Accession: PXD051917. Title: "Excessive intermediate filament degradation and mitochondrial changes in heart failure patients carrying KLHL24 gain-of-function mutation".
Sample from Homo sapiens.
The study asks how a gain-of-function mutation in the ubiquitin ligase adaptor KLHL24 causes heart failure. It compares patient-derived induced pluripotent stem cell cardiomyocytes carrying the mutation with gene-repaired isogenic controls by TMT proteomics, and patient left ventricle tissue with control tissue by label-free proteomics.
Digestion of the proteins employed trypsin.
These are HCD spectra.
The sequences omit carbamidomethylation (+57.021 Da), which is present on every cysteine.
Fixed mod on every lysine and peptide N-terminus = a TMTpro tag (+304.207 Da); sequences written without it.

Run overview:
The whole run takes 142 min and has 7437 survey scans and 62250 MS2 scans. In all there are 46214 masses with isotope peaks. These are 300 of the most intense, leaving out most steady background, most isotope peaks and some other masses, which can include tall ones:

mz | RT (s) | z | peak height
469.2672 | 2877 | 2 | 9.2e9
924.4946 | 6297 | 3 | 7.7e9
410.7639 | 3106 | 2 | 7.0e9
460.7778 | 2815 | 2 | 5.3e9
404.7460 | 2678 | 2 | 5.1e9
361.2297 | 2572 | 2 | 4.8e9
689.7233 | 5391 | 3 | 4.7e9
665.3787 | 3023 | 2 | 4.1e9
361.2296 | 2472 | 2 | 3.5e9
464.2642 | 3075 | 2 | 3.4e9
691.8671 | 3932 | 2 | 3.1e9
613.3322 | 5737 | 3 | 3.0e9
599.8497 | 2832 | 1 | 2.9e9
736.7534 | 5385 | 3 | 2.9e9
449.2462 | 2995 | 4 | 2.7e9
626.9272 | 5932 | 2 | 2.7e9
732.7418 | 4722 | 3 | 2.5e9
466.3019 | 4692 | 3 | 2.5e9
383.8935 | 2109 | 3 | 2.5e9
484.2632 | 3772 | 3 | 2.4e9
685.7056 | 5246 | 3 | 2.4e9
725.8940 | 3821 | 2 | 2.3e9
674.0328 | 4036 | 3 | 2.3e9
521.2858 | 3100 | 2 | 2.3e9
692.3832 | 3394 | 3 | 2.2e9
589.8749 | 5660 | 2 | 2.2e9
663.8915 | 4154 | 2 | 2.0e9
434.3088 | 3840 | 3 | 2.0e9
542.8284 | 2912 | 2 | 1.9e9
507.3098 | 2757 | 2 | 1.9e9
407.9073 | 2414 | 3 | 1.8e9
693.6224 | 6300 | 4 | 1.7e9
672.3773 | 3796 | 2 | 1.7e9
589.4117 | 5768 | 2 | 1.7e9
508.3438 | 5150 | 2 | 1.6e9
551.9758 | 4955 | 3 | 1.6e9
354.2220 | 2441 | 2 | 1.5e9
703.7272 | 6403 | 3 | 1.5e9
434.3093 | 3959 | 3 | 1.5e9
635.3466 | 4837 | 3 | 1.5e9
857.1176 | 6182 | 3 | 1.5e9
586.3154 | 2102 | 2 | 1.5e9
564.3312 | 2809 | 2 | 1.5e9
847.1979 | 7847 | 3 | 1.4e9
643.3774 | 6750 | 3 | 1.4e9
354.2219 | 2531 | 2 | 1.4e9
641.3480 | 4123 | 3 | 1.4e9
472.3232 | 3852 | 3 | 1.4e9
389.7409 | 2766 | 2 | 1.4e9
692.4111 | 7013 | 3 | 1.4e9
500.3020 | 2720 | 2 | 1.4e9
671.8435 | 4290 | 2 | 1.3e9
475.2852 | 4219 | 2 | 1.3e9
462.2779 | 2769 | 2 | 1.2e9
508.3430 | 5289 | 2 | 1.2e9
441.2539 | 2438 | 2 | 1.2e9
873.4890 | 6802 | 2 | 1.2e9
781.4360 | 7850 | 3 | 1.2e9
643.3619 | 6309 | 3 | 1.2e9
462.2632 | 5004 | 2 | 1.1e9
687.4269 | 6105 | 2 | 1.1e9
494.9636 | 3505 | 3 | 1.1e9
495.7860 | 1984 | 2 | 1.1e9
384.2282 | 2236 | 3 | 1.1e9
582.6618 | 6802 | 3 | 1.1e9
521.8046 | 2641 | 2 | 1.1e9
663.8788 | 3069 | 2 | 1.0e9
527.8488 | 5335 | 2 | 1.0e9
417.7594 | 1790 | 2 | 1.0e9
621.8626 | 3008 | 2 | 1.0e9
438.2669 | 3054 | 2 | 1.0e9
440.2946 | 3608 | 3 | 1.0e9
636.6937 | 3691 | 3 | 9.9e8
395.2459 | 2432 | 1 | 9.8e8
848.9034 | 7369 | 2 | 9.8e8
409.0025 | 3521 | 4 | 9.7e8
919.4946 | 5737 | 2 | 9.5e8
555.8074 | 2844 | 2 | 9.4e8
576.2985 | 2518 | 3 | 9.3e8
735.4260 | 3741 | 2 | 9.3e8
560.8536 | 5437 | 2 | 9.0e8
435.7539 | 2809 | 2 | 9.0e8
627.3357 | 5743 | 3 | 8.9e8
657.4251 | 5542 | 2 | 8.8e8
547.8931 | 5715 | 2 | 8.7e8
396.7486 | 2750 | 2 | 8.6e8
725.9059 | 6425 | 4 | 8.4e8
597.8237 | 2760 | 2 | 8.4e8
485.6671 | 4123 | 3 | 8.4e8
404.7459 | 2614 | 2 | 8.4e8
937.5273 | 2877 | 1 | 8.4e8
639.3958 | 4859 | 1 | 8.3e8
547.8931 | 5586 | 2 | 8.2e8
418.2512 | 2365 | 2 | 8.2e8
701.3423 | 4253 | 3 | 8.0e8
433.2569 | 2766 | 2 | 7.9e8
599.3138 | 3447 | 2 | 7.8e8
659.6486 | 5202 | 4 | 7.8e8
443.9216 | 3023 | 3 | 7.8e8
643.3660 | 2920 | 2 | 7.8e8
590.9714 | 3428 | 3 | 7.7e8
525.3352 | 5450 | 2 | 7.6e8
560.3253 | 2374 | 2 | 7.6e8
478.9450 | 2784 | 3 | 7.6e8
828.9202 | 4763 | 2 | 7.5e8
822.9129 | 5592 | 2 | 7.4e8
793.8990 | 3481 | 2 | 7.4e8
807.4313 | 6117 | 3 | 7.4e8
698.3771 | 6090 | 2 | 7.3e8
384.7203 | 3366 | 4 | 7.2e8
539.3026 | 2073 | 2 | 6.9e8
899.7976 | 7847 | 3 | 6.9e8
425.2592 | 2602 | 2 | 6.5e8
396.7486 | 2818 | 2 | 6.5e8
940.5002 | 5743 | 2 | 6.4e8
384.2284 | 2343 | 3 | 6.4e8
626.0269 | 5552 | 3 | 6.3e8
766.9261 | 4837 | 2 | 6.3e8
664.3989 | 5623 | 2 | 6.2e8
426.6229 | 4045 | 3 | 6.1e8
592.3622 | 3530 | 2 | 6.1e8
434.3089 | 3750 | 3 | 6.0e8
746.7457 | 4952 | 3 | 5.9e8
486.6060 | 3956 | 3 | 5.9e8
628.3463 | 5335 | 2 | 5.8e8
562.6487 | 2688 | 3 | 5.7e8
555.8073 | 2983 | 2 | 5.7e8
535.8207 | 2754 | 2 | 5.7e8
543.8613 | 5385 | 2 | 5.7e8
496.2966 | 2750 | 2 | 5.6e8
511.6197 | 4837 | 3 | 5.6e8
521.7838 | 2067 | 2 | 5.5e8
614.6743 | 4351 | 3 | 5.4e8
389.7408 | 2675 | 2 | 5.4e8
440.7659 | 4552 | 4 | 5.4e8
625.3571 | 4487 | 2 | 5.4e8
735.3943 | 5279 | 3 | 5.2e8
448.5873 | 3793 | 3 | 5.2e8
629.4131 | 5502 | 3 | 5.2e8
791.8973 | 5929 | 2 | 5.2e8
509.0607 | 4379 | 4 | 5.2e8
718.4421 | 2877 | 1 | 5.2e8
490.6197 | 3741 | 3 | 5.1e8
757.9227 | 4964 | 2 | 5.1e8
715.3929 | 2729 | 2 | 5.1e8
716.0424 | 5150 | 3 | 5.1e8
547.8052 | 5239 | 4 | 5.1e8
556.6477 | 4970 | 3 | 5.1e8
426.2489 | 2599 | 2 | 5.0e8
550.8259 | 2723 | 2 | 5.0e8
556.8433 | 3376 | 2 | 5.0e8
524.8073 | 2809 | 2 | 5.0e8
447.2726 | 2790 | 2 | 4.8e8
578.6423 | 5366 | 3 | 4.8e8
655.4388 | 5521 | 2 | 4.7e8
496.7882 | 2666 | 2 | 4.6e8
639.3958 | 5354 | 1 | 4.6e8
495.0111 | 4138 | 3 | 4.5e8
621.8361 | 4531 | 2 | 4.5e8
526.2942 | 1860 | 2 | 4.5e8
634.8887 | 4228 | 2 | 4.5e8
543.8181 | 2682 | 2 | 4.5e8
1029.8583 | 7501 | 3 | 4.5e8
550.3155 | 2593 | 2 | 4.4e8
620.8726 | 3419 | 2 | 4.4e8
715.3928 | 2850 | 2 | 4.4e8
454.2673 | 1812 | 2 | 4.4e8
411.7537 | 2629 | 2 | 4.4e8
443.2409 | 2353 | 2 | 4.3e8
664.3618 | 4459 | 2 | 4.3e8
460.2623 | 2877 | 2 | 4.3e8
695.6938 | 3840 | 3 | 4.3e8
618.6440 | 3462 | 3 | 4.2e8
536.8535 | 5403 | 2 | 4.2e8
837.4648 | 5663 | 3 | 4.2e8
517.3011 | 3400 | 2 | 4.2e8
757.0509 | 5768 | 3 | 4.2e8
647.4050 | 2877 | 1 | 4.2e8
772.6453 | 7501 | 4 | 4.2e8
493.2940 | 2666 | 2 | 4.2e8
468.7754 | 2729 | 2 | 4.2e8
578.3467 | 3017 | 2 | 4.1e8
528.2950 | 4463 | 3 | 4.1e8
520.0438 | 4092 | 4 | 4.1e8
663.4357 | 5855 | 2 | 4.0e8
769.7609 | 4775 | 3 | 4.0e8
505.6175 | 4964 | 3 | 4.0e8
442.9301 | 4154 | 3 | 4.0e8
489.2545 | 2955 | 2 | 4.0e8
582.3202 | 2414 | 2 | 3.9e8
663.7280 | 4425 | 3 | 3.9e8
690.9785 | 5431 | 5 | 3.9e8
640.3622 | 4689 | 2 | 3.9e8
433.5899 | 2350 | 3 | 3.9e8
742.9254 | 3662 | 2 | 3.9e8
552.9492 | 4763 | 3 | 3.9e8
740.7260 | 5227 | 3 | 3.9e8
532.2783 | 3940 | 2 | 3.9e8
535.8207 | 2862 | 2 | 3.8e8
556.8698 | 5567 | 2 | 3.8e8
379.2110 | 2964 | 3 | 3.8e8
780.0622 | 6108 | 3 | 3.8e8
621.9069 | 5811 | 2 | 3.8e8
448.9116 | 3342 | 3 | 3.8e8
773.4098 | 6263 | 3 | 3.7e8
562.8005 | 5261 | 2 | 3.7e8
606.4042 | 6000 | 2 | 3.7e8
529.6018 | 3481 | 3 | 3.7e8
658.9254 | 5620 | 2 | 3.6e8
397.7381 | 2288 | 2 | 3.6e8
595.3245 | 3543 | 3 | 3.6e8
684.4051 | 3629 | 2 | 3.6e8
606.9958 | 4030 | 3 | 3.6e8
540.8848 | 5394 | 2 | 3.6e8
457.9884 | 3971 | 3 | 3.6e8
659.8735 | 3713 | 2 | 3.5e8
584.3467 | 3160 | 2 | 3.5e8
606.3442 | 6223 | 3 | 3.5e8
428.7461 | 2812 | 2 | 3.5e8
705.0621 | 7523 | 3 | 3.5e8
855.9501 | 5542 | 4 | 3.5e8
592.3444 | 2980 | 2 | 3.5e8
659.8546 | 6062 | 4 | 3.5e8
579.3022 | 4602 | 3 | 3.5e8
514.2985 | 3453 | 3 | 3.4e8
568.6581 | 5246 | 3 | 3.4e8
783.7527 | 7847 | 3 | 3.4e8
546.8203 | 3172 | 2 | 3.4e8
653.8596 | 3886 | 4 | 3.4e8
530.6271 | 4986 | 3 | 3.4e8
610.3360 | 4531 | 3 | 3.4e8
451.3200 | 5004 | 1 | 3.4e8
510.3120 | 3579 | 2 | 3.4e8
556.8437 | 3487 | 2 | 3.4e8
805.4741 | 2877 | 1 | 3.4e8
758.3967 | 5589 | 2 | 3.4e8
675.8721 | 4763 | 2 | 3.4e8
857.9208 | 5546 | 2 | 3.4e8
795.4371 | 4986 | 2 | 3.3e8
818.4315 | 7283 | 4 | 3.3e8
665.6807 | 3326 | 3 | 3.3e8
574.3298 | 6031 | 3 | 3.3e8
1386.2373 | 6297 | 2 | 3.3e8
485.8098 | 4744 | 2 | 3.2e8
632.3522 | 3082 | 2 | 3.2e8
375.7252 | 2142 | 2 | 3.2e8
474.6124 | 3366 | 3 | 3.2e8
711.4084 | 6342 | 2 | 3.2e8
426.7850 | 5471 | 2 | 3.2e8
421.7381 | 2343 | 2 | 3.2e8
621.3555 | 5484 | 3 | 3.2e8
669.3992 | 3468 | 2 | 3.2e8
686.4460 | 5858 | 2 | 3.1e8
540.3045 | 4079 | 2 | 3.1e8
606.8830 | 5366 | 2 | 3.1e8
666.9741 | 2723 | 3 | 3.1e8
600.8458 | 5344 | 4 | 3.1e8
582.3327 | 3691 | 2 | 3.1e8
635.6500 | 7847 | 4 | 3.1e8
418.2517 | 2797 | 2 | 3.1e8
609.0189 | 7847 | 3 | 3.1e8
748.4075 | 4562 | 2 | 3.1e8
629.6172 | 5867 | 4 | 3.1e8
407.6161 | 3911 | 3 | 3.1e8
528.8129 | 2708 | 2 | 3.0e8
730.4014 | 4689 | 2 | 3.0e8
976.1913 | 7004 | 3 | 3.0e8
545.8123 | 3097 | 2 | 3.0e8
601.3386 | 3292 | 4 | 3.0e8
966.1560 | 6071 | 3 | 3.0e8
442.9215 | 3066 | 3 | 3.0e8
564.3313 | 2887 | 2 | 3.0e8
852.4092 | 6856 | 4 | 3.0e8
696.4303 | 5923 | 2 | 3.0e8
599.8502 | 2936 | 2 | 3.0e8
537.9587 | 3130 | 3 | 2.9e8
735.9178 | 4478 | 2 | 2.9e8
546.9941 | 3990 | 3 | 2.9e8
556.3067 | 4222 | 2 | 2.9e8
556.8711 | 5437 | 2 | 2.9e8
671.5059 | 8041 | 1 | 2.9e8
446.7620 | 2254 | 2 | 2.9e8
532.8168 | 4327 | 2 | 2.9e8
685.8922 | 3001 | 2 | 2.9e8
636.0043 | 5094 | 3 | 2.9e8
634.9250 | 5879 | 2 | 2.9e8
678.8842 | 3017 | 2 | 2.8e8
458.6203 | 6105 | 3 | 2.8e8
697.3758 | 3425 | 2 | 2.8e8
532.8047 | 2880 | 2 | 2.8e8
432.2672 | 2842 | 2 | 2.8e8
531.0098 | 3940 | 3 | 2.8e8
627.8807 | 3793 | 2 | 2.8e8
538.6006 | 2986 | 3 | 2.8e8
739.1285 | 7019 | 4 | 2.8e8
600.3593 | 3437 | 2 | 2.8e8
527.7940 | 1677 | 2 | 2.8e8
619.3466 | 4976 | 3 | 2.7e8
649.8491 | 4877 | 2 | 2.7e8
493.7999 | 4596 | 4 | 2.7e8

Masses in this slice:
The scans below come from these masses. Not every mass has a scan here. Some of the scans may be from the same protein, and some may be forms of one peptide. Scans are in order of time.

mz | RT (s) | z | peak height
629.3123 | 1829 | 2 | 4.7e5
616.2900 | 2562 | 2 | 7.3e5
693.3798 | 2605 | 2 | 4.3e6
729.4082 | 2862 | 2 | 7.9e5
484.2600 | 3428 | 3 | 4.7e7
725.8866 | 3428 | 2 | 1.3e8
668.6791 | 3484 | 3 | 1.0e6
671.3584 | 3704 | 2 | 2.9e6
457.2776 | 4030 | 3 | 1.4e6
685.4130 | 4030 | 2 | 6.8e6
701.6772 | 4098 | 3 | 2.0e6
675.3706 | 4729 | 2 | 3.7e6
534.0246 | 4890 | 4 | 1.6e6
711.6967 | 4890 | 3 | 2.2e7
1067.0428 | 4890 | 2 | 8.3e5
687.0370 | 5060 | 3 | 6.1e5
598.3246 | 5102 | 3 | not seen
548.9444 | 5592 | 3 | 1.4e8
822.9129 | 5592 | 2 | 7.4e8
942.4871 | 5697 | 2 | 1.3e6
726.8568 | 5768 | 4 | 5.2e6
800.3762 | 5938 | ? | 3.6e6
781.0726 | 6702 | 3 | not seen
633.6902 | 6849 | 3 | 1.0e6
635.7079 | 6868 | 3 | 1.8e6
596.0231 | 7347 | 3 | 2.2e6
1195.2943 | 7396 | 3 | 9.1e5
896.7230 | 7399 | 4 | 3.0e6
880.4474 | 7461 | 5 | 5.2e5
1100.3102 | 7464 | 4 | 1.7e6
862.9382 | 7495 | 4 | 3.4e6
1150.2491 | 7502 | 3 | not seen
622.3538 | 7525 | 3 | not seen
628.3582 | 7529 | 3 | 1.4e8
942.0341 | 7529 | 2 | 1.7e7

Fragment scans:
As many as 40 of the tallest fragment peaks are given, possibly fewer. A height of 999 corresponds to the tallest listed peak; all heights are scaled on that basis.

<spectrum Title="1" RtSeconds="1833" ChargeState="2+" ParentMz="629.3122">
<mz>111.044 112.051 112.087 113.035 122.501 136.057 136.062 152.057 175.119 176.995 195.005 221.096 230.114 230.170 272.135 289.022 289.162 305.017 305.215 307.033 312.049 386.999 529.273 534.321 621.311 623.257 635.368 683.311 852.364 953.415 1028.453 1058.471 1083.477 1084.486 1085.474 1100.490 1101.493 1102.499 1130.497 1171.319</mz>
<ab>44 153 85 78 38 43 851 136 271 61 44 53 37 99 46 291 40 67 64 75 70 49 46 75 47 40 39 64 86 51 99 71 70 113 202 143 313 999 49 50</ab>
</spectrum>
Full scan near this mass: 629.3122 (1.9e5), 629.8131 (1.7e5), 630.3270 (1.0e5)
Potential peptides: {"TGATSSCNR": 0.90}
Peaks accounted for:
175.12 y1
289.16 y2
623.26 y5
852.36 y8
534.32 b3
635.37 b4
272.14 y2-NH3
112.09 imm(R-NH3)
305.22 cleaved tag

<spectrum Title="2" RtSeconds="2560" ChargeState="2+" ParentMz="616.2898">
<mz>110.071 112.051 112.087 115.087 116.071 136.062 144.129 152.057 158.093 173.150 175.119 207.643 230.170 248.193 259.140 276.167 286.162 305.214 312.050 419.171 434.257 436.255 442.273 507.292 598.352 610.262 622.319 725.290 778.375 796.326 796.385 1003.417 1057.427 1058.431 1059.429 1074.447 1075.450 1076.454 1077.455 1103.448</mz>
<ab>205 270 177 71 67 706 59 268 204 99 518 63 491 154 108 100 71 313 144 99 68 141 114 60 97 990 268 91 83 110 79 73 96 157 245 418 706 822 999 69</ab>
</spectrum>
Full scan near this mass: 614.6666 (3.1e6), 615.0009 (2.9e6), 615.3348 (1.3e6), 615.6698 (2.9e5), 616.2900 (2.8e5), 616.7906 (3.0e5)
Potential peptides: {"MADSSCTR": 0.99}
Peaks accounted for:
175.12 y1
276.17 y2
610.26 y5
725.29 y6
796.33 y7
436.26 b1
507.29 b2
622.32 b3
796.39 b5
158.09 y1-NH3
259.14 y2-NH3
419.17 y3-NH3
778.38 b5-H2O
112.09 imm(R-NH3)
305.21 cleaved tag

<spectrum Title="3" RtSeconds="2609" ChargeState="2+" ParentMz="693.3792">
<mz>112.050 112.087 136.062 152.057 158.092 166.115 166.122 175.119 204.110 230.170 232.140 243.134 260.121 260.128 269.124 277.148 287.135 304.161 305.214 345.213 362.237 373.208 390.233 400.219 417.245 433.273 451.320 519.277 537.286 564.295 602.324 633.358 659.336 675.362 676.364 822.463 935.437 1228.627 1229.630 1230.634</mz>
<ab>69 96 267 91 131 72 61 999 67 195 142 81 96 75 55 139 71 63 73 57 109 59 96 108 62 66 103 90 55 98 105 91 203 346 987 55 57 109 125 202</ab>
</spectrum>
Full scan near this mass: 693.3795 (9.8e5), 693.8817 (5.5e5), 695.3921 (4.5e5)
Potential peptides: {"GSDNQEK": 0.90}
Peaks accounted for:
451.32 y1
822.46 y4
362.24 b1
564.30 b3
935.44 b6
305.21 cleaved tag

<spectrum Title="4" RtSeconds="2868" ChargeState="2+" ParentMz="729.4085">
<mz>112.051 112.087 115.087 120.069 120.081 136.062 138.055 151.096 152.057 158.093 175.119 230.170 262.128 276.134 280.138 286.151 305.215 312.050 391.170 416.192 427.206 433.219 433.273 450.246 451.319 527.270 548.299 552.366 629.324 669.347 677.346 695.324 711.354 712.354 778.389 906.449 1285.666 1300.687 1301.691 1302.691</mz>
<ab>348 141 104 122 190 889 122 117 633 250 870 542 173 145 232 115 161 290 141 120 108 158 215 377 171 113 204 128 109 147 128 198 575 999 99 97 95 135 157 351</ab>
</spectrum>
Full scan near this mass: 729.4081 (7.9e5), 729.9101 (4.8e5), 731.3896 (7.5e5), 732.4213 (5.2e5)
Potential peptides: {"QDETQTK": 0.90}
Peaks accounted for:
451.32 y1
552.37 y2
433.27 b1
548.30 b2
677.35 b3
778.39 b4
906.45 b5
305.22 cleaved tag

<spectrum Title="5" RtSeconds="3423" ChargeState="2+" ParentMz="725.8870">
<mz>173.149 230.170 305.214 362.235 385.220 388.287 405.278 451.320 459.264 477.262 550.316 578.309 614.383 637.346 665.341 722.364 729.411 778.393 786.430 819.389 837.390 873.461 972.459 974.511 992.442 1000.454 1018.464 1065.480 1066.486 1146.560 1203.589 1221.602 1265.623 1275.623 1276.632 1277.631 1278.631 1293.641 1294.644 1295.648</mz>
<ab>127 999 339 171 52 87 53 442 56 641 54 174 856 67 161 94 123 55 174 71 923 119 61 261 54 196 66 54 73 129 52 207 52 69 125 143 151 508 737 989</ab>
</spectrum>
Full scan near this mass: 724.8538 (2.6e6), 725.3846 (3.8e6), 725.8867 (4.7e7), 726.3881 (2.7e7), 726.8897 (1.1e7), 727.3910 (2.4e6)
Potential peptides: {"GDTSGDYK": 0.99}
Peaks accounted for:
451.32 y1
614.38 y2
729.41 y3
786.43 y4
873.46 y5
974.51 y6
362.24 b1
477.26 b2
578.31 b3
665.34 b4
722.36 b5
837.39 b6
1000.45 b7
550.32 a3
637.35 a4
972.46 a7
305.21 cleaved tag

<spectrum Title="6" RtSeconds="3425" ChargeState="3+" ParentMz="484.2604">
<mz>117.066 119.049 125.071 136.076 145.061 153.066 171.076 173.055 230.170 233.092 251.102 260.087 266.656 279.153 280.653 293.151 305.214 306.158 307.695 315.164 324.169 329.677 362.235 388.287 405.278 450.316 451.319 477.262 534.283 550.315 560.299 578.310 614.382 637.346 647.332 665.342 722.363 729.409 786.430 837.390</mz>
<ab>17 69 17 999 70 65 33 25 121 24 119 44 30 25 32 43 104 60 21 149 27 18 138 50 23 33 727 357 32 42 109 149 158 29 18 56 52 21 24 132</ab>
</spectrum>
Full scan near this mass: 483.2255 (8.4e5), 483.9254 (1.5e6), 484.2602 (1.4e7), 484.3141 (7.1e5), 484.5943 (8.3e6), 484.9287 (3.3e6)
Same neutral mass as scan 5, at another charge and at about the same time. Recurring here: that scan's b3, b4, b5, b6, y1, y2, y3 and y4.
Potential peptides: {"GDTSGDYK": 0.99}
Peaks accounted for:
451.32 y1
614.38 y2
307.70 y2 2+
729.41 y3
786.43 y4
362.24 b1
477.26 b2
578.31 b3
665.34 b4
722.36 b5
837.39 b6
560.30 b3-H2O
647.33 b4-H2O
550.32 a3
637.35 a4
117.07 int. SG-CO
145.06 int. SG
173.06 int. GD
260.09 int. SGD
136.08 imm(Y)
305.21 cleaved tag

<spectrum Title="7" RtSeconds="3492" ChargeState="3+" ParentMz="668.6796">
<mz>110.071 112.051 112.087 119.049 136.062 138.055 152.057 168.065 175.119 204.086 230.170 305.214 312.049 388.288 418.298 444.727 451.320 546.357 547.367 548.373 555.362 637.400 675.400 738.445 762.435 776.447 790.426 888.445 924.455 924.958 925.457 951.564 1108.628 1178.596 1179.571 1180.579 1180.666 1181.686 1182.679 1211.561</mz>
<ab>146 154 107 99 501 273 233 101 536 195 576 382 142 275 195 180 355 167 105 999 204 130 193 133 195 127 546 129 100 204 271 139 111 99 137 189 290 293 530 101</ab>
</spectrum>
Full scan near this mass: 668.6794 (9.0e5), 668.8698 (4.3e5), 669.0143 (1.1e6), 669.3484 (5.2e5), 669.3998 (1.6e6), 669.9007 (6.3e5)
Potential peptides: {"LQETPQDCSGGPVRR": 0.90}
Peaks accounted for:
175.12 y1
888.45 y8
444.73 y8 2+
418.30 b1
546.36 b2
675.40 b3
776.45 b4
1211.56 y11-NH3
112.09 imm(R-NH3)
305.21 cleaved tag

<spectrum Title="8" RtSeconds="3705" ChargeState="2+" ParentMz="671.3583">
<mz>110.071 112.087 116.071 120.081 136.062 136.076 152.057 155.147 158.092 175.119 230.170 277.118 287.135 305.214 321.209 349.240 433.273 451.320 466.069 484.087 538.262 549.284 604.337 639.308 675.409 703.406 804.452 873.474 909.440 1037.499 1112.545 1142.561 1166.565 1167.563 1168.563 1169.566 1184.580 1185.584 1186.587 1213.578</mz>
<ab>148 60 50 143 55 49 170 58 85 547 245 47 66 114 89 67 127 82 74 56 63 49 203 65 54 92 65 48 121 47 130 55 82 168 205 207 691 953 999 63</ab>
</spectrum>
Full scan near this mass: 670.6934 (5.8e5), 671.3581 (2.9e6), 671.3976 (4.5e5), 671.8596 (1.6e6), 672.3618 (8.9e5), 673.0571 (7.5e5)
Potential peptides: {"QGNVTSFER": 0.99}
Peaks accounted for:
175.12 y1
538.26 y4
639.31 y5
909.44 y8
433.27 b1
604.34 b3
703.41 b4
804.45 b5
158.09 y1-NH3
287.14 y2-NH3
873.47 b6-H2O
675.41 a4
112.09 imm(R-NH3)
120.08 imm(F)
305.21 cleaved tag

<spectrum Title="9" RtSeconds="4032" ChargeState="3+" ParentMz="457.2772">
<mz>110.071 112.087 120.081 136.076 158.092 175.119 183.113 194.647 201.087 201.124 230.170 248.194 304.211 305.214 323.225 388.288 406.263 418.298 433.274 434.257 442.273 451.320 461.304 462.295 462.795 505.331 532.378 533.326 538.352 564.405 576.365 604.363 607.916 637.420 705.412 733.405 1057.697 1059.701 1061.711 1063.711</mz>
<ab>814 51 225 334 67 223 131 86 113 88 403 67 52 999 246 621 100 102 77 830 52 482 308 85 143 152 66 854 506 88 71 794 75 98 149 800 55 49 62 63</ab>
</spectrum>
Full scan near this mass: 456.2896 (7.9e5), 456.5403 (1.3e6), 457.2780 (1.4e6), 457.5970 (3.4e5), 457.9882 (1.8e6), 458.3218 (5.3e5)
Potential peptides: {"LDAEVSK": 0.90}
Peaks accounted for:
451.32 y1
538.35 y2
637.42 y3
418.30 b1
533.33 b2
604.36 b3
733.41 b4
505.33 a2
576.37 a3
705.41 a4
305.21 cleaved tag

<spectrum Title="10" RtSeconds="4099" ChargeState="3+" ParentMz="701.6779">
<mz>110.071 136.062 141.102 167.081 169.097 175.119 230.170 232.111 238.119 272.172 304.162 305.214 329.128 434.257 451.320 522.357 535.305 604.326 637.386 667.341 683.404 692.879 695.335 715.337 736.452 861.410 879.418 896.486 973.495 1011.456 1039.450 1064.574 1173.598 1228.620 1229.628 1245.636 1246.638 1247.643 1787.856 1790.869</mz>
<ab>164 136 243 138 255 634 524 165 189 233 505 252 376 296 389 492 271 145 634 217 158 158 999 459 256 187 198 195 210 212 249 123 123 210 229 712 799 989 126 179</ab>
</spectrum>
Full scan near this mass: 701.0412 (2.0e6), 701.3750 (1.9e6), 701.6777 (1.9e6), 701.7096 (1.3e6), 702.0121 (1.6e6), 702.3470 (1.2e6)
Potential peptides: {"ETCPSCPACVDAK": 0.99}
Peaks accounted for:
451.32 y1
522.36 y2
637.39 y3
736.45 y4
896.49 y5
1064.57 y7
434.26 b1
535.31 b2
695.34 b3
879.42 b5
1039.45 b6
861.41 b5-H2O
667.34 a3
1011.46 a6
329.13 int. CPA
305.21 cleaved tag

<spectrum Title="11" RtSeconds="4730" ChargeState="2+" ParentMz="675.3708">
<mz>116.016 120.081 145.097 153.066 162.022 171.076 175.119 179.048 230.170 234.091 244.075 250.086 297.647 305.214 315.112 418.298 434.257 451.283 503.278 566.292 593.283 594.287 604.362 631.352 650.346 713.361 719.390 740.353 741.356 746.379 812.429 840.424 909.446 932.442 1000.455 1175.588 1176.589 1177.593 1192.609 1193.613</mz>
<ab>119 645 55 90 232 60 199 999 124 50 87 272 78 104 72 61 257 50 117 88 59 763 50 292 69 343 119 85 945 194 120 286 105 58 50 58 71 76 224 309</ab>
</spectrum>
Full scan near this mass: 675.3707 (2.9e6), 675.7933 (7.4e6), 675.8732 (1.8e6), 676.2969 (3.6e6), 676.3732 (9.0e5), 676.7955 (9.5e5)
Potential peptides: {"LADDLSNAAR": 0.90}
Peaks accounted for:
175.12 y1
631.35 y6
746.38 y7
932.44 y9
418.30 b1
604.36 b3
719.39 b4
305.21 cleaved tag

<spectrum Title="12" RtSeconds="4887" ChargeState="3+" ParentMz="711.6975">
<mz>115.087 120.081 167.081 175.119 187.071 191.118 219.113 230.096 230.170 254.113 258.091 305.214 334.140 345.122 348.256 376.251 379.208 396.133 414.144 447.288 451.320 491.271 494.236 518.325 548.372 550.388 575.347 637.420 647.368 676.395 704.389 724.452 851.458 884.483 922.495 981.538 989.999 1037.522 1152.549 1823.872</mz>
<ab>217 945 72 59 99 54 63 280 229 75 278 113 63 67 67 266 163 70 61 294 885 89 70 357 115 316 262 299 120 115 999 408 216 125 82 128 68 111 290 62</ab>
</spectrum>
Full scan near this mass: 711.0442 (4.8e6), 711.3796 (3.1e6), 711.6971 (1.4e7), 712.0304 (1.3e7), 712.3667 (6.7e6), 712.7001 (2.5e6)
Potential peptides: {"AAAGEFADDPCSSVK": 0.99}
Peaks accounted for:
451.32 y1
550.39 y2
637.42 y3
724.45 y4
884.48 y5
981.54 y6
491.27 y6 2+
376.25 b1
447.29 b2
518.33 b3
575.35 b4
704.39 b5
851.46 b6
922.50 b7
1037.52 b8
1152.55 b9
348.26 a1
676.40 a5
187.07 int. GE
191.12 int. FA-CO
219.11 int. FA
230.10 int. PC-CO
258.09 int. PC
334.14 int. GEF
345.12 int. PCS
120.08 imm(F)
305.21 cleaved tag

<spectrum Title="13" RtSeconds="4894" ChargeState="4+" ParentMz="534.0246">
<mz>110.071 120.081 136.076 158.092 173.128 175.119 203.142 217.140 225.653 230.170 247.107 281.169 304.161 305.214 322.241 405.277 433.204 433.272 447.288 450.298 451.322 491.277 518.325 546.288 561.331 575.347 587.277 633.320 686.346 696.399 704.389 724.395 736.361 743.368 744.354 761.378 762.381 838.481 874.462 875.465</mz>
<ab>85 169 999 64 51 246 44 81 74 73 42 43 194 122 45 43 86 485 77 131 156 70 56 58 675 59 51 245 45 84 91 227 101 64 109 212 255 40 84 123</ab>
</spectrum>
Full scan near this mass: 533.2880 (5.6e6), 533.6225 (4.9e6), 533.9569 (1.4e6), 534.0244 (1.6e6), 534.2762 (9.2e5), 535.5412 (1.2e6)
Same neutral mass as scan 12, at another charge and at about the same time. The peaks in common include that scan's b2, b3, b4, b5 and y1.
Potential peptides: {"AAAGEFADDPCSSVK": 0.90}
Peaks accounted for:
451.32 y1
447.29 b2
518.33 b3
575.35 b4
704.39 b5
120.08 imm(F)
305.21 cleaved tag
Likely also present: QQYLQSIEER, 3+, precursor 533.29. Ions: y1 175.12, y2 304.16, y3 433.20, y4 546.29, b2 561.33, y5 633.32, b3 724.40, y6 761.38, y7 874.46

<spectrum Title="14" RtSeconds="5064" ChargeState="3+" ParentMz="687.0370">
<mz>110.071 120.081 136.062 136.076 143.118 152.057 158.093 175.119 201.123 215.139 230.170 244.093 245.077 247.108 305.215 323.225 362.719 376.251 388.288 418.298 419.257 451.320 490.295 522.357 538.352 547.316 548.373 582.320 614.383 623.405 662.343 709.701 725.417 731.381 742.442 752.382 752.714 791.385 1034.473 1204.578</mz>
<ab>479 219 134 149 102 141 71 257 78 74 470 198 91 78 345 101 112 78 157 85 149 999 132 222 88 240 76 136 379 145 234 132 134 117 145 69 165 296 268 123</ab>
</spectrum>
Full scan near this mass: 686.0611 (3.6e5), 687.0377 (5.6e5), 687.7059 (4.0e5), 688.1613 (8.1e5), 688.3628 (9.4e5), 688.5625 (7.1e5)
Potential peptides: {"NAGN[+0.9840]EQDLGIQYK": 0.99}
Peaks accounted for:
451.32 y1
614.38 y2
742.44 y3
419.26 b1
490.30 b2
547.32 b3
662.34 b4
791.39 b5
1034.47 b7
1204.58 b9
725.42 y3-NH3
244.09 int. QD
245.08 int. N[+0.9840]E
136.08 imm(Y)
305.22 cleaved tag

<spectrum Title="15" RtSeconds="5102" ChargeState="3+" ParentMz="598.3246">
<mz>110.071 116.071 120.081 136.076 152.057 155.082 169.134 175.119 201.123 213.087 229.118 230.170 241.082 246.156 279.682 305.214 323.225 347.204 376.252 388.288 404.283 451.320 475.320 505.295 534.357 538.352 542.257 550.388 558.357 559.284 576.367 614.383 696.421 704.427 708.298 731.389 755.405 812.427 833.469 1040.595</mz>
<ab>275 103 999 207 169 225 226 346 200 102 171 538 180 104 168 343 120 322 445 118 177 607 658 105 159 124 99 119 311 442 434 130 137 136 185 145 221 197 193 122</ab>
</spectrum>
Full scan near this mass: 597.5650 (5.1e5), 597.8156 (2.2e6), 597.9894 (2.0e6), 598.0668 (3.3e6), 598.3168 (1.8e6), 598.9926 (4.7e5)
Potential peptides: {"VSGREENRVDATR": 0.80}
Peaks accounted for:
175.12 y1
347.20 y3
404.28 b1
305.21 cleaved tag

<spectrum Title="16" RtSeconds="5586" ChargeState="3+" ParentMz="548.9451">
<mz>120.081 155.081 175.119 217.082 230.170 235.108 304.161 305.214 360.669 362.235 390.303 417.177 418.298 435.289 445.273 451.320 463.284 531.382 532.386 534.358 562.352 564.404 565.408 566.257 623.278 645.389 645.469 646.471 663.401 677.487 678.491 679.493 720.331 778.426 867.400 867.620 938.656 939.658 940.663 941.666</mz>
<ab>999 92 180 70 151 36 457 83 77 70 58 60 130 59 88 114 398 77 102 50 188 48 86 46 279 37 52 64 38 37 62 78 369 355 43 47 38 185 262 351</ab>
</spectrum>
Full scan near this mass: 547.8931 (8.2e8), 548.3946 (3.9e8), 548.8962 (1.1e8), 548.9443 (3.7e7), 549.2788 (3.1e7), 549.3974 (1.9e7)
Potential peptides: {"GTVTDFPGFDER": 0.99}
Peaks accounted for:
175.12 y1
304.16 y2
566.26 y4
623.28 y5
720.33 y6
360.67 y6 2+
867.40 y7
362.24 b1
463.28 b2
562.35 b3
663.40 b4
778.43 b5
445.27 b2-H2O
645.39 b4-H2O
435.29 a2
534.36 a3
155.08 int. PG
217.08 int. TD
417.18 int. DFPG
120.08 imm(F)
305.21 cleaved tag

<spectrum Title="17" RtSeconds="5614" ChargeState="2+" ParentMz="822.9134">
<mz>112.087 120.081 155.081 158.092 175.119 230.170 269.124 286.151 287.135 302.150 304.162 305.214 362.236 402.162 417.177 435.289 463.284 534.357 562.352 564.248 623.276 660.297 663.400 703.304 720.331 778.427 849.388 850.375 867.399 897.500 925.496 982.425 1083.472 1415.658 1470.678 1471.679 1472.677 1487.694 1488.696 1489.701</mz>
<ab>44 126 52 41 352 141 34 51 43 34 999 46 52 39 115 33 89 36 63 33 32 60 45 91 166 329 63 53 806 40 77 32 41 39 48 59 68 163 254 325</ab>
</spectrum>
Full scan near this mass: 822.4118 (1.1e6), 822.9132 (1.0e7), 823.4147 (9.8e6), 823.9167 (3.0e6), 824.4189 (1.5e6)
The same neutral mass as scan 16, at another charge and at about the same time. The peaks in common include scan 16's b3, b4, b5, y1, y2, y5, y6 and y7.
Potential peptides: {"GTVTDFPGFDER": 0.99}
Peaks accounted for:
175.12 y1
304.16 y2
623.28 y5
720.33 y6
867.40 y7
982.43 y8
1083.47 y9
362.24 b1
463.28 b2
562.35 b3
663.40 b4
778.43 b5
925.50 b6
158.09 y1-NH3
286.15 y2-H2O
287.14 y2-NH3
402.16 y3-NH3
703.30 y6-NH3
849.39 y7-H2O
850.38 y7-NH3
435.29 a2
534.36 a3
897.50 a6
155.08 int. PG
302.15 int. FPG
417.18 int. DFPG
112.09 imm(R-NH3)
120.08 imm(F)
305.21 cleaved tag

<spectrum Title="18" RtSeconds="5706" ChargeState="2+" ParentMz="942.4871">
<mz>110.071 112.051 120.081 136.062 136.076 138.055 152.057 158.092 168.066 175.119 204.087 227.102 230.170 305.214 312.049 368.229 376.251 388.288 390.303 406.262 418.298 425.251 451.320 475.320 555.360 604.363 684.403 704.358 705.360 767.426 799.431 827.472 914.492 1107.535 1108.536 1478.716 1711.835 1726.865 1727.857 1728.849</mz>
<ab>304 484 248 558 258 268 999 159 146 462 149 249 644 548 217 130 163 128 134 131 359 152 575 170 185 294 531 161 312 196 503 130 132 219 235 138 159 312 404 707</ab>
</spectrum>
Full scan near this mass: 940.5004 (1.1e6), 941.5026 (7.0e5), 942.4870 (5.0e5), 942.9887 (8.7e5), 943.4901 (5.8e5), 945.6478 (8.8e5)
Potential peptides: {"TSFSVGSDDELGPIR": 0.90}
Peaks accounted for:
175.12 y1
555.36 y5
684.40 y6
799.43 y7
1478.72 y14
406.26 b1
158.09 y1-NH3
368.23 y3-NH3
425.25 y4-NH3
120.08 imm(F)
305.21 cleaved tag

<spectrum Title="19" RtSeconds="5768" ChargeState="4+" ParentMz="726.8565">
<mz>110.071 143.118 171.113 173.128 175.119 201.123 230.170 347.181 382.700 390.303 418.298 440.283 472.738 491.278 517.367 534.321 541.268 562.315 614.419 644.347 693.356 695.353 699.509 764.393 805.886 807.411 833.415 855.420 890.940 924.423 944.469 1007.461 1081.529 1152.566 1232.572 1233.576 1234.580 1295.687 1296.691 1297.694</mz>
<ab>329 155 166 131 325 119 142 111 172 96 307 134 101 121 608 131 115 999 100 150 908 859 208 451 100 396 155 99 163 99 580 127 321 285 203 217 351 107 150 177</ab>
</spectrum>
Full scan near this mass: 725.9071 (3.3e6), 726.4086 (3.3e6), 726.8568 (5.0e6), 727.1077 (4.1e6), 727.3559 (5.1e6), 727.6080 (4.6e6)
Potential peptides: {"EGAMACTVAVEESIAHHYNNQIR": 0.99}
Peaks accounted for:
175.12 y1
644.35 y5
807.41 y6
944.47 y7
472.74 y7 2+
1081.53 y8
541.27 y8 2+
1152.57 y9
805.89 y13 2+
855.42 y14 2+
890.94 y15 2+
491.28 b2
562.32 b3
693.36 b4
764.39 b5
924.42 b6
1007.46 b7-H2O
534.32 a3
143.12 int. VA-CO
171.11 int. VA
173.13 int. TV-CO
201.12 int. TV
110.07 imm(H)

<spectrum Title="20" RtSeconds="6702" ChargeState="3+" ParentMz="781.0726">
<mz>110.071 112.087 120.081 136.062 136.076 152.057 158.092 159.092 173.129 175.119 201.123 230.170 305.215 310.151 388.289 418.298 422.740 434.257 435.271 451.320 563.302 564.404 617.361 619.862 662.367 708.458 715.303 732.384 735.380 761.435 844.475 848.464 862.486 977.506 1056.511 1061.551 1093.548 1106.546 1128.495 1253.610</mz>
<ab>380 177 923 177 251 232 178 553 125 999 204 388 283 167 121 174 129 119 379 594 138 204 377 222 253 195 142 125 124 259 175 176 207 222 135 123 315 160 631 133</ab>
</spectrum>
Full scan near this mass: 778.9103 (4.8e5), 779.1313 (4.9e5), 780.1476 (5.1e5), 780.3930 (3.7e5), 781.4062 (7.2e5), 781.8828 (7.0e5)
Potential peptides: {"ERPVSEMFSLEDSIIER": 0.90}
Peaks accounted for:
175.12 y1
617.36 y5
732.38 y6
1061.55 y9
434.26 b1
158.09 y1-NH3
112.09 imm(R-NH3)
120.08 imm(F)
305.22 cleaved tag

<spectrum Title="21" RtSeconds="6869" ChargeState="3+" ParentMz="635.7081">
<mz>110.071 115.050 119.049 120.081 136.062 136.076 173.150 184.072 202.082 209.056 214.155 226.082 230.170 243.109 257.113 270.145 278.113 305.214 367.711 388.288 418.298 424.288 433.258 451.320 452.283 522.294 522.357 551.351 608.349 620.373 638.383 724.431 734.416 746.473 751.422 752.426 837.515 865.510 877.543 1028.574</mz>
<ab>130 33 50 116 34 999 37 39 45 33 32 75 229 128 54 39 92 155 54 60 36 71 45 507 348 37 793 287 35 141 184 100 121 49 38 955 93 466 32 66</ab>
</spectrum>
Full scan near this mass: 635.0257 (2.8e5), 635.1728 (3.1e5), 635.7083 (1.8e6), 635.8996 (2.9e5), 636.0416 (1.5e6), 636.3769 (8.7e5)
Potential peptides: {"FVSNLYNQLAK": 0.99}
Peaks accounted for:
451.32 y1
522.36 y2
877.54 y5
452.28 b1
551.35 b2
638.38 b3
752.43 b4
865.51 b5
1028.57 b6
746.47 y4-NH3
620.37 b3-H2O
734.42 b4-H2O
424.29 a1
724.43 a4
837.52 a5
184.07 int. SN-H2O
202.08 int. SN
243.11 int. NQ
278.11 int. YN
120.08 imm(F)
136.08 imm(Y)
305.21 cleaved tag

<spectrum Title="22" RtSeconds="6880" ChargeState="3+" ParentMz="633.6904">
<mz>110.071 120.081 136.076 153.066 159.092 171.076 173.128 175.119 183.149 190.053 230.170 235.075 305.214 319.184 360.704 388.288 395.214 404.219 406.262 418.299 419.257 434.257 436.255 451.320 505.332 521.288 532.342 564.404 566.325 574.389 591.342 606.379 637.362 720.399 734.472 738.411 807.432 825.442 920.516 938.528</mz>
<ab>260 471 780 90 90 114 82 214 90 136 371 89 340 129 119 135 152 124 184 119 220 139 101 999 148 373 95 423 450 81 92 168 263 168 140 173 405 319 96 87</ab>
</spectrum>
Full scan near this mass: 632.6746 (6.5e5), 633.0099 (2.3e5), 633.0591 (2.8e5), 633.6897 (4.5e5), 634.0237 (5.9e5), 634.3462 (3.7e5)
Potential peptides: {"NFATSLYSM[+15.9949]IK": 0.99}
Peaks accounted for:
451.32 y1
564.40 y2
419.26 b1
566.33 b2
637.36 b3
738.41 b4
825.44 b5
938.53 b6
734.47 y4-CH4SO
720.40 b4-H2O
807.43 b5-H2O
920.52 b6-H2O
235.08 int. SM[+15.9949]
120.08 imm(F)
136.08 imm(Y)
305.21 cleaved tag

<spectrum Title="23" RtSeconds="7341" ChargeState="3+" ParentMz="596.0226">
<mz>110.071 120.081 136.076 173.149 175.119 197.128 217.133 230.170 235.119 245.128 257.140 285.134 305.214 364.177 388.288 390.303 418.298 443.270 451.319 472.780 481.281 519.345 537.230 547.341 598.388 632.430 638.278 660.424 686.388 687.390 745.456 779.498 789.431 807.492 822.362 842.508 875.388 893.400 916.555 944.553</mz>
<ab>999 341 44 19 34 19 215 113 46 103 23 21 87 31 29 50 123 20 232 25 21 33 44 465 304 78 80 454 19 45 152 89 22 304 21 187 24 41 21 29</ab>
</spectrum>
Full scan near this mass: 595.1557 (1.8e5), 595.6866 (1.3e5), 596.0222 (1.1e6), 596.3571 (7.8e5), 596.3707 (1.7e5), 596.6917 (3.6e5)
Potential peptides: {"LEIFHPFFK": 0.99}
Peaks accounted for:
451.32 y1
598.39 y2
745.46 y3
842.51 y4
418.30 b1
547.34 b2
660.42 b3
807.49 b4
944.55 b5
472.78 b5 2+
390.30 a1
519.35 a2
632.43 a3
779.50 a4
916.56 a5
217.13 int. PF-CO
235.12 int. HP
245.13 int. PF
257.14 int. FH-CO
285.13 int. FH
110.07 imm(H)
120.08 imm(F)
305.21 cleaved tag

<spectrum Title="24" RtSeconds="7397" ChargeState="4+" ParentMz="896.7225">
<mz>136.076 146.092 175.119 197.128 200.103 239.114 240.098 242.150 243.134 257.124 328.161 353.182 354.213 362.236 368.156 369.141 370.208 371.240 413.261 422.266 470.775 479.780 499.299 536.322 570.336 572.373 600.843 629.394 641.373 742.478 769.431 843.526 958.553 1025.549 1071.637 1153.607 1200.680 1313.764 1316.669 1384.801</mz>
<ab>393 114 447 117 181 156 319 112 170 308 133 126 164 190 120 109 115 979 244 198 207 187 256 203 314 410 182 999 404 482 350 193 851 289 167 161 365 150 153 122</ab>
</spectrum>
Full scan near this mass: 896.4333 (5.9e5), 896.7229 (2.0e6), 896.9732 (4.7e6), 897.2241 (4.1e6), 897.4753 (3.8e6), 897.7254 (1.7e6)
Potential peptides: {"GPLGLTDLELAQQLQQEEYQQQQAAQPVR": 0.99}
Peaks accounted for:
175.12 y1
371.24 y3
499.30 y4
570.34 y5
641.37 y6
769.43 y7
1025.55 y9
1153.61 y10
1316.67 y11
362.24 b1
572.37 b3
629.39 b4
742.48 b5
843.53 b6
958.55 b7
1071.64 b8
1200.68 b9
1313.76 b10
1384.80 b11
354.21 y3-NH3
197.13 int. PV
200.10 int. AQ
242.15 int. QL
243.13 int. LE
257.12 int. QQ
328.16 int. AQQ
370.21 int. QQL
136.08 imm(Y)

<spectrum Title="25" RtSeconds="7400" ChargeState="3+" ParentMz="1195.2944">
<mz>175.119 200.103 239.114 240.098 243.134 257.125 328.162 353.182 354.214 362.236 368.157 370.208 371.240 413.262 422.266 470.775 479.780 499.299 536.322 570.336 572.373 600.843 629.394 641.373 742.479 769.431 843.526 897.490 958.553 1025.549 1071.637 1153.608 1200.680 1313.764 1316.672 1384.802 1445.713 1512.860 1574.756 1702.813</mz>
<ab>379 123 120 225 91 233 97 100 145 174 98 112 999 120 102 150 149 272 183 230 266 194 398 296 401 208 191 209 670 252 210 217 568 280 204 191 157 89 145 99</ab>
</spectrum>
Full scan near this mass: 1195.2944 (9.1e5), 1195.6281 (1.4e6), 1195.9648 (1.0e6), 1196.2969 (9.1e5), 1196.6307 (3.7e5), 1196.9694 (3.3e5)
The same neutral mass as scan 24, at another charge and at about the same time. The peaks in common include that scan's y3, y4, y5, y6, y7, y9, y10 and y11.
Potential peptides: {"GPLGLTDLELAQQLQQEEYQQQQAAQPVR": 0.99}
Peaks accounted for:
175.12 y1
371.24 y3
499.30 y4
570.34 y5
641.37 y6
769.43 y7
897.49 y8
1025.55 y9
1153.61 y10
1316.67 y11
1445.71 y12
1574.76 y13
1702.81 y14
362.24 b1
572.37 b3
629.39 b4
742.48 b5
843.53 b6
958.55 b7
1071.64 b8
1200.68 b9
1313.76 b10
1384.80 b11
1512.86 b12
354.21 y3-NH3
200.10 int. AQ
243.13 int. LE
257.13 int. QQ
328.16 int. AQQ
370.21 int. QQL

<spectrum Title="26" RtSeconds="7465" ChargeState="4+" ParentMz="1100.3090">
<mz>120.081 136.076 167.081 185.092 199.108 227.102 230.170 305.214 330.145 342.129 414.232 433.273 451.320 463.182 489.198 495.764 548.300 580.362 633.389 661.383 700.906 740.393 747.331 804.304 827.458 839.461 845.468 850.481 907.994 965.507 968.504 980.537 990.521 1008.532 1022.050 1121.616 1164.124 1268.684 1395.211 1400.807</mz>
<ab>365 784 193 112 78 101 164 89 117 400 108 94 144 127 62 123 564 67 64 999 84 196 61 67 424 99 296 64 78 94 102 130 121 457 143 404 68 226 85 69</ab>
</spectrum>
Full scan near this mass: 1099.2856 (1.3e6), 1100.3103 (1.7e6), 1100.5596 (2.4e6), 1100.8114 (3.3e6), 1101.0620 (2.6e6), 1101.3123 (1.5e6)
Potential peptides: {"QDLPSYLFPEDPSYDANVIDDEAVKEVCEK": 0.99}
Peaks accounted for:
451.32 y1
580.36 y2
740.39 y3
839.46 y4
968.50 y5
1400.81 y6
700.91 y6 2+
850.48 y9 2+
907.99 y10 2+
965.51 y11 2+
1022.05 y12 2+
1164.12 y15 2+
1395.21 y19 2+
433.27 b1
548.30 b2
661.38 b3
845.47 b5
1008.53 b6
1121.62 b7
1268.68 b8
827.46 b5-H2O
990.52 b6-H2O
633.39 a3
980.54 a6
167.08 int. PS-H2O
185.09 int. PS
199.11 int. PE-CO
227.10 int. PE
342.13 int. PED
463.18 int. DPSY
489.20 int. FPED
120.08 imm(F)
136.08 imm(Y)
305.21 cleaved tag

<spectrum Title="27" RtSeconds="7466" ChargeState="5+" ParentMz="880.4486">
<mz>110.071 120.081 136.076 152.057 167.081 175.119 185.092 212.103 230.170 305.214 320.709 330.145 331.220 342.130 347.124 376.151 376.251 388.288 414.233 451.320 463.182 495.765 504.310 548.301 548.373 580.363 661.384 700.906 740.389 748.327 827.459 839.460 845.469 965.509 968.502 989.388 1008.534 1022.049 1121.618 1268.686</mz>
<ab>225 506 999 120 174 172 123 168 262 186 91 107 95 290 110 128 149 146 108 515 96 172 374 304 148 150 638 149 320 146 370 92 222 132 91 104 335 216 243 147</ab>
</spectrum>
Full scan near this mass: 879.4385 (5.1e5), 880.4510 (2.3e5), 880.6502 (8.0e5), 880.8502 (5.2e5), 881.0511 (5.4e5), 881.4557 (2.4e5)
Same neutral mass as scan 26, at another charge and at about the same time. The peaks in common include scan 26's y1, y2, y3, y4, y5, y6 2+, y11 2+ and y12 2+.
Potential peptides: {"QDLPSYLFPEDPSYDANVIDDEAVKEVCEK": 0.90}
Peaks accounted for:
451.32 y1
580.36 y2
740.39 y3
839.46 y4
968.50 y5
700.91 y6 2+
965.51 y11 2+
1022.05 y12 2+
548.30 b2
661.38 b3
845.47 b5
1008.53 b6
1121.62 b7
1268.69 b8
827.46 b5-H2O
167.08 int. PS-H2O
185.09 int. PS
342.13 int. PED
463.18 int. DPSY
120.08 imm(F)
136.08 imm(Y)
305.21 cleaved tag

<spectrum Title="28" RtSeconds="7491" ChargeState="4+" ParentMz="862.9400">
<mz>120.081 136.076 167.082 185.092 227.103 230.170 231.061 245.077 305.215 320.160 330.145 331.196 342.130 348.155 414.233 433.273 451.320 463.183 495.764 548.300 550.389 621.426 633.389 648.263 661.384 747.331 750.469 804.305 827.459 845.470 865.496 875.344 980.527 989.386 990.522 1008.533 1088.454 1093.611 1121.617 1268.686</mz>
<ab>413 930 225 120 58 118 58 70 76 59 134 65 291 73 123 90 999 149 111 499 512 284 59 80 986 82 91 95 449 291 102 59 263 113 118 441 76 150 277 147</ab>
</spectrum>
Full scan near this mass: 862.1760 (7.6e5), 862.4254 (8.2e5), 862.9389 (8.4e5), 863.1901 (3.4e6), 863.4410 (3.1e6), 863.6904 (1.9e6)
Compared with scan 27, this peptide measures about 949.48 Da lighter. Recurring here: scan 27's b2, b3, b5, b6, b7, b8 and y1.
Potential peptides: {"QDLPSYLFPEDPSYDANVIDDEAVK": 0.99}
Peaks accounted for:
451.32 y1
550.39 y2
621.43 y3
750.47 y4
865.50 y5
980.53 y6
1093.61 y7
433.27 b1
548.30 b2
661.38 b3
845.47 b5
1008.53 b6
1121.62 b7
1268.69 b8
827.46 b5-H2O
990.52 b6-H2O
633.39 a3
167.08 int. PS-H2O
185.09 int. PS
227.10 int. PE
231.06 int. DD
245.08 int. ED
330.15 int. PSY-H2O
342.13 int. PED
348.16 int. PSY
463.18 int. DPSY
648.26 int. PSYDAN
120.08 imm(F)
136.08 imm(Y)
305.22 cleaved tag

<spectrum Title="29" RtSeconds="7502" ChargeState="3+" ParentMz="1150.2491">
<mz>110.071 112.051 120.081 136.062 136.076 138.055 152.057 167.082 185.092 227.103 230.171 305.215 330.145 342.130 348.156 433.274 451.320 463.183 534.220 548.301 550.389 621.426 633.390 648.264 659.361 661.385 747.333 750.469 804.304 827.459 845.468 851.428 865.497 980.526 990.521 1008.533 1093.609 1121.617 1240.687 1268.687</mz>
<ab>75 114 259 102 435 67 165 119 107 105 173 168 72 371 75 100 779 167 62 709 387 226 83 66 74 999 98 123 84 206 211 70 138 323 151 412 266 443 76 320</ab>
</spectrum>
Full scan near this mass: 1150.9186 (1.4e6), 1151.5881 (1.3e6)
The same neutral mass as scan 28, at another charge and at about the same time. Recurring here: that scan's b8, y1, y2, y3, y4, y5, y6 and y7.
Potential peptides: {"QDLPSYLFPEDPSYDANVIDDEAVK": 0.99}
Peaks accounted for:
451.32 y1
550.39 y2
621.43 y3
750.47 y4
865.50 y5
980.53 y6
1093.61 y7
433.27 b1
548.30 b2
661.39 b3
845.47 b5
1008.53 b6
1121.62 b7
1268.69 b8
827.46 b5-H2O
990.52 b6-H2O
633.39 a3
1240.69 a8
167.08 int. PS-H2O
185.09 int. PS
227.10 int. PE
330.15 int. PSY-H2O
342.13 int. PED
348.16 int. PSY
463.18 int. DPSY
534.22 int. PSYDA
648.26 int. PSYDAN
120.08 imm(F)
136.08 imm(Y)
305.22 cleaved tag

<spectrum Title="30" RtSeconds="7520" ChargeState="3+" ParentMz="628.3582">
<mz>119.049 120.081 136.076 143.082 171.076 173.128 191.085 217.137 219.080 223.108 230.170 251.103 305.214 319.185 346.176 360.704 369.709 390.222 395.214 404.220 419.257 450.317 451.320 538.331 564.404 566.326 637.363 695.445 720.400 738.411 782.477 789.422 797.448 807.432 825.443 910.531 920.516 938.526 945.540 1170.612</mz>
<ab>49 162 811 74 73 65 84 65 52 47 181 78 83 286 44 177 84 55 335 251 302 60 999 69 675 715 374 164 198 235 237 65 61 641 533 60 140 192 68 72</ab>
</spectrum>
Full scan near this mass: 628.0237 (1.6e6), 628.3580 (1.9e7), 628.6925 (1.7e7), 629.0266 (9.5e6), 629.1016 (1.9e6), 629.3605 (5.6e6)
Against scan 22, this peptide measures about 16.00 Da lighter. Recurring here: that scan's b1, b2, b3, b4, b5, b6, y1 and y2.
Potential peptides: {"NFATSLYSMIK": 0.99}
Peaks accounted for:
451.32 y1
564.40 y2
695.45 y3
782.48 y4
945.54 y5
419.26 b1
566.33 b2
637.36 b3
738.41 b4
825.44 b5
938.53 b6
720.40 b4-H2O
807.43 b5-H2O
920.52 b6-H2O
1170.61 b8-H2O
538.33 a2
797.45 a5
910.53 a6
191.09 int. SM-CO
219.08 int. SM
223.11 int. YS-CO
251.10 int. YS
120.08 imm(F)
136.08 imm(Y)
305.21 cleaved tag

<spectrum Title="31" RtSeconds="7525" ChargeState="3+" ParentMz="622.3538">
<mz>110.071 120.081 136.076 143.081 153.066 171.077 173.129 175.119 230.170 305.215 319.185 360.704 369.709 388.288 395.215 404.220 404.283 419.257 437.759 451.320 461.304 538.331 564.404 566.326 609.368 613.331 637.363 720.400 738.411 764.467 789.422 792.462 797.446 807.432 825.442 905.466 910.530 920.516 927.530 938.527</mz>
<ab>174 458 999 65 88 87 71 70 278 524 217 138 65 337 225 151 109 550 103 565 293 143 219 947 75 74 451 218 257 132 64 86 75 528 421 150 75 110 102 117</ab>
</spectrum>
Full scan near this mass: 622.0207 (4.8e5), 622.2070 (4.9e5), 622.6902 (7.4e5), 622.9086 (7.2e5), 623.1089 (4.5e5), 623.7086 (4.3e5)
Potential peptides: no confident match

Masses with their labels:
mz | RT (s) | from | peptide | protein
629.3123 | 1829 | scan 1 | TGATSSCNR | KMT2D
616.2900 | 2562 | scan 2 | MADSSCTR | CTNNA1 (or a close relative)
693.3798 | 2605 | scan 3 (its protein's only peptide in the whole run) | GSDNQEK | POLR3F (rests on one peptide)
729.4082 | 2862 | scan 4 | QDETQTK | CTNNA1
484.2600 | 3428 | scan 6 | GDTSGDYK | ANXA5
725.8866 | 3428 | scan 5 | GDTSGDYK | ANXA5
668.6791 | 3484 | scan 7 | LQETPQDCSGGPVRR | KMT2D
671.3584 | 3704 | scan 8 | QGNVTSFER | MRS2
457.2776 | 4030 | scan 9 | LDAEVSK | CTNNA1
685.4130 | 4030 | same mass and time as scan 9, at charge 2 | LDAEVSK | CTNNA1
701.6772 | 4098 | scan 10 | ETCPSCPACVDAK | ARHGAP35
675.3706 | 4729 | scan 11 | LADDLSNAAR | MRS2
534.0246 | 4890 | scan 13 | AAAGEFADDPCSSVK | CTNNA1
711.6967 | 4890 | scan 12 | AAAGEFADDPCSSVK | CTNNA1
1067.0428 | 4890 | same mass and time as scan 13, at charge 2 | AAAGEFADDPCSSVK | CTNNA1
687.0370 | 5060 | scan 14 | NAGN[+0.9840]EQDLGIQYK | CTNNA1
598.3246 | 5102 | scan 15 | VSGREENRVDATR (uncertain) | PTPN14, if the peptide is right
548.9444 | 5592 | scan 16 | GTVTDFPGFDER | ANXA5
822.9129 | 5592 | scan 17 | GTVTDFPGFDER | ANXA5
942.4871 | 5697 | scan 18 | TSFSVGSDDELGPIR | ARHGAP35
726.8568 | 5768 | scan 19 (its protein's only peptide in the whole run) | EGAMACTVAVEESIAHHYNNQIR | COQ7 (rests on one peptide)
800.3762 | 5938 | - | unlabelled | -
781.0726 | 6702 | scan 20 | ERPVSEMFSLEDSIIER | PTPN14
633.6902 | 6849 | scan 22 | NFATSLYSM[+15.9949]IK | ANXA5
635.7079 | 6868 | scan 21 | FVSNLYNQLAK | ARHGAP35
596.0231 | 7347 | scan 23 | LEIFHPFFK | ARHGAP35
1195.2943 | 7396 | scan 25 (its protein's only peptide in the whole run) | GPLGLTDLELAQQLQQEEYQQQQAAQPVR | MINDY1 (rests on one peptide)
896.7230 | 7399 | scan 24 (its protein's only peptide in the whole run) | GPLGLTDLELAQQLQQEEYQQQQAAQPVR | MINDY1 (rests on one peptide)
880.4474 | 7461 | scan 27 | QDLPSYLFPEDPSYDANVIDDEAVKEVCEK | PRKAA2
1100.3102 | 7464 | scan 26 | QDLPSYLFPEDPSYDANVIDDEAVKEVCEK | PRKAA2
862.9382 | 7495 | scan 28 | QDLPSYLFPEDPSYDANVIDDEAVK | PRKAA2
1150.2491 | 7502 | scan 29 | QDLPSYLFPEDPSYDANVIDDEAVK | PRKAA2
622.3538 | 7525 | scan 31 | unlabelled | -
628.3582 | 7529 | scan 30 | NFATSLYSMIK | ANXA5
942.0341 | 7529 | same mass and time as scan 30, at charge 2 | NFATSLYSMIK | ANXA5

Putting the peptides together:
- Scans 1 and 7: 2 peptides of Histone-lysine N-methyltransferase 2D (KMT2D, O14686). These scans cover residues 51-65 and 5098-5106 of its 5537 residues.
- Scans 2, 4, 9, 12, 13 and 14: 5 peptides of Catenin alpha-1 (CTNNA1, P35221). These scans cover residues 106-120, 166-178, 319-326, 698-704 and 875-881 of its 906 residues. 1 of the peptides could also come from a close relative.
- Scans 5, 6, 16, 17, 22 and 30: 3 peptides of Annexin A5 (ANXA5, P08758). These scans cover residues 7-18 and 291-309 of its 320 residues.
- Scans 8 and 11: 2 peptides of Magnesium transporter MRS2 homolog, mitochondrial (MRS2, Q9HD23). These scans cover residues 94-102 and 302-311 of its 443 residues.
- Scans 10, 18, 21 and 23: 4 peptides of Rho GTPase-activating protein 35 (ARHGAP35, Q9NRY4). These scans cover residues 180-190, 557-569, 931-939 and 1173-1187 of its 1499 residues.
- Scans 26, 27, 28 and 29: 2 peptides of 5'-AMP-activated protein kinase catalytic subunit alpha-2 (PRKAA2, P54646). These scans cover residues 270-299 of its 552 residues.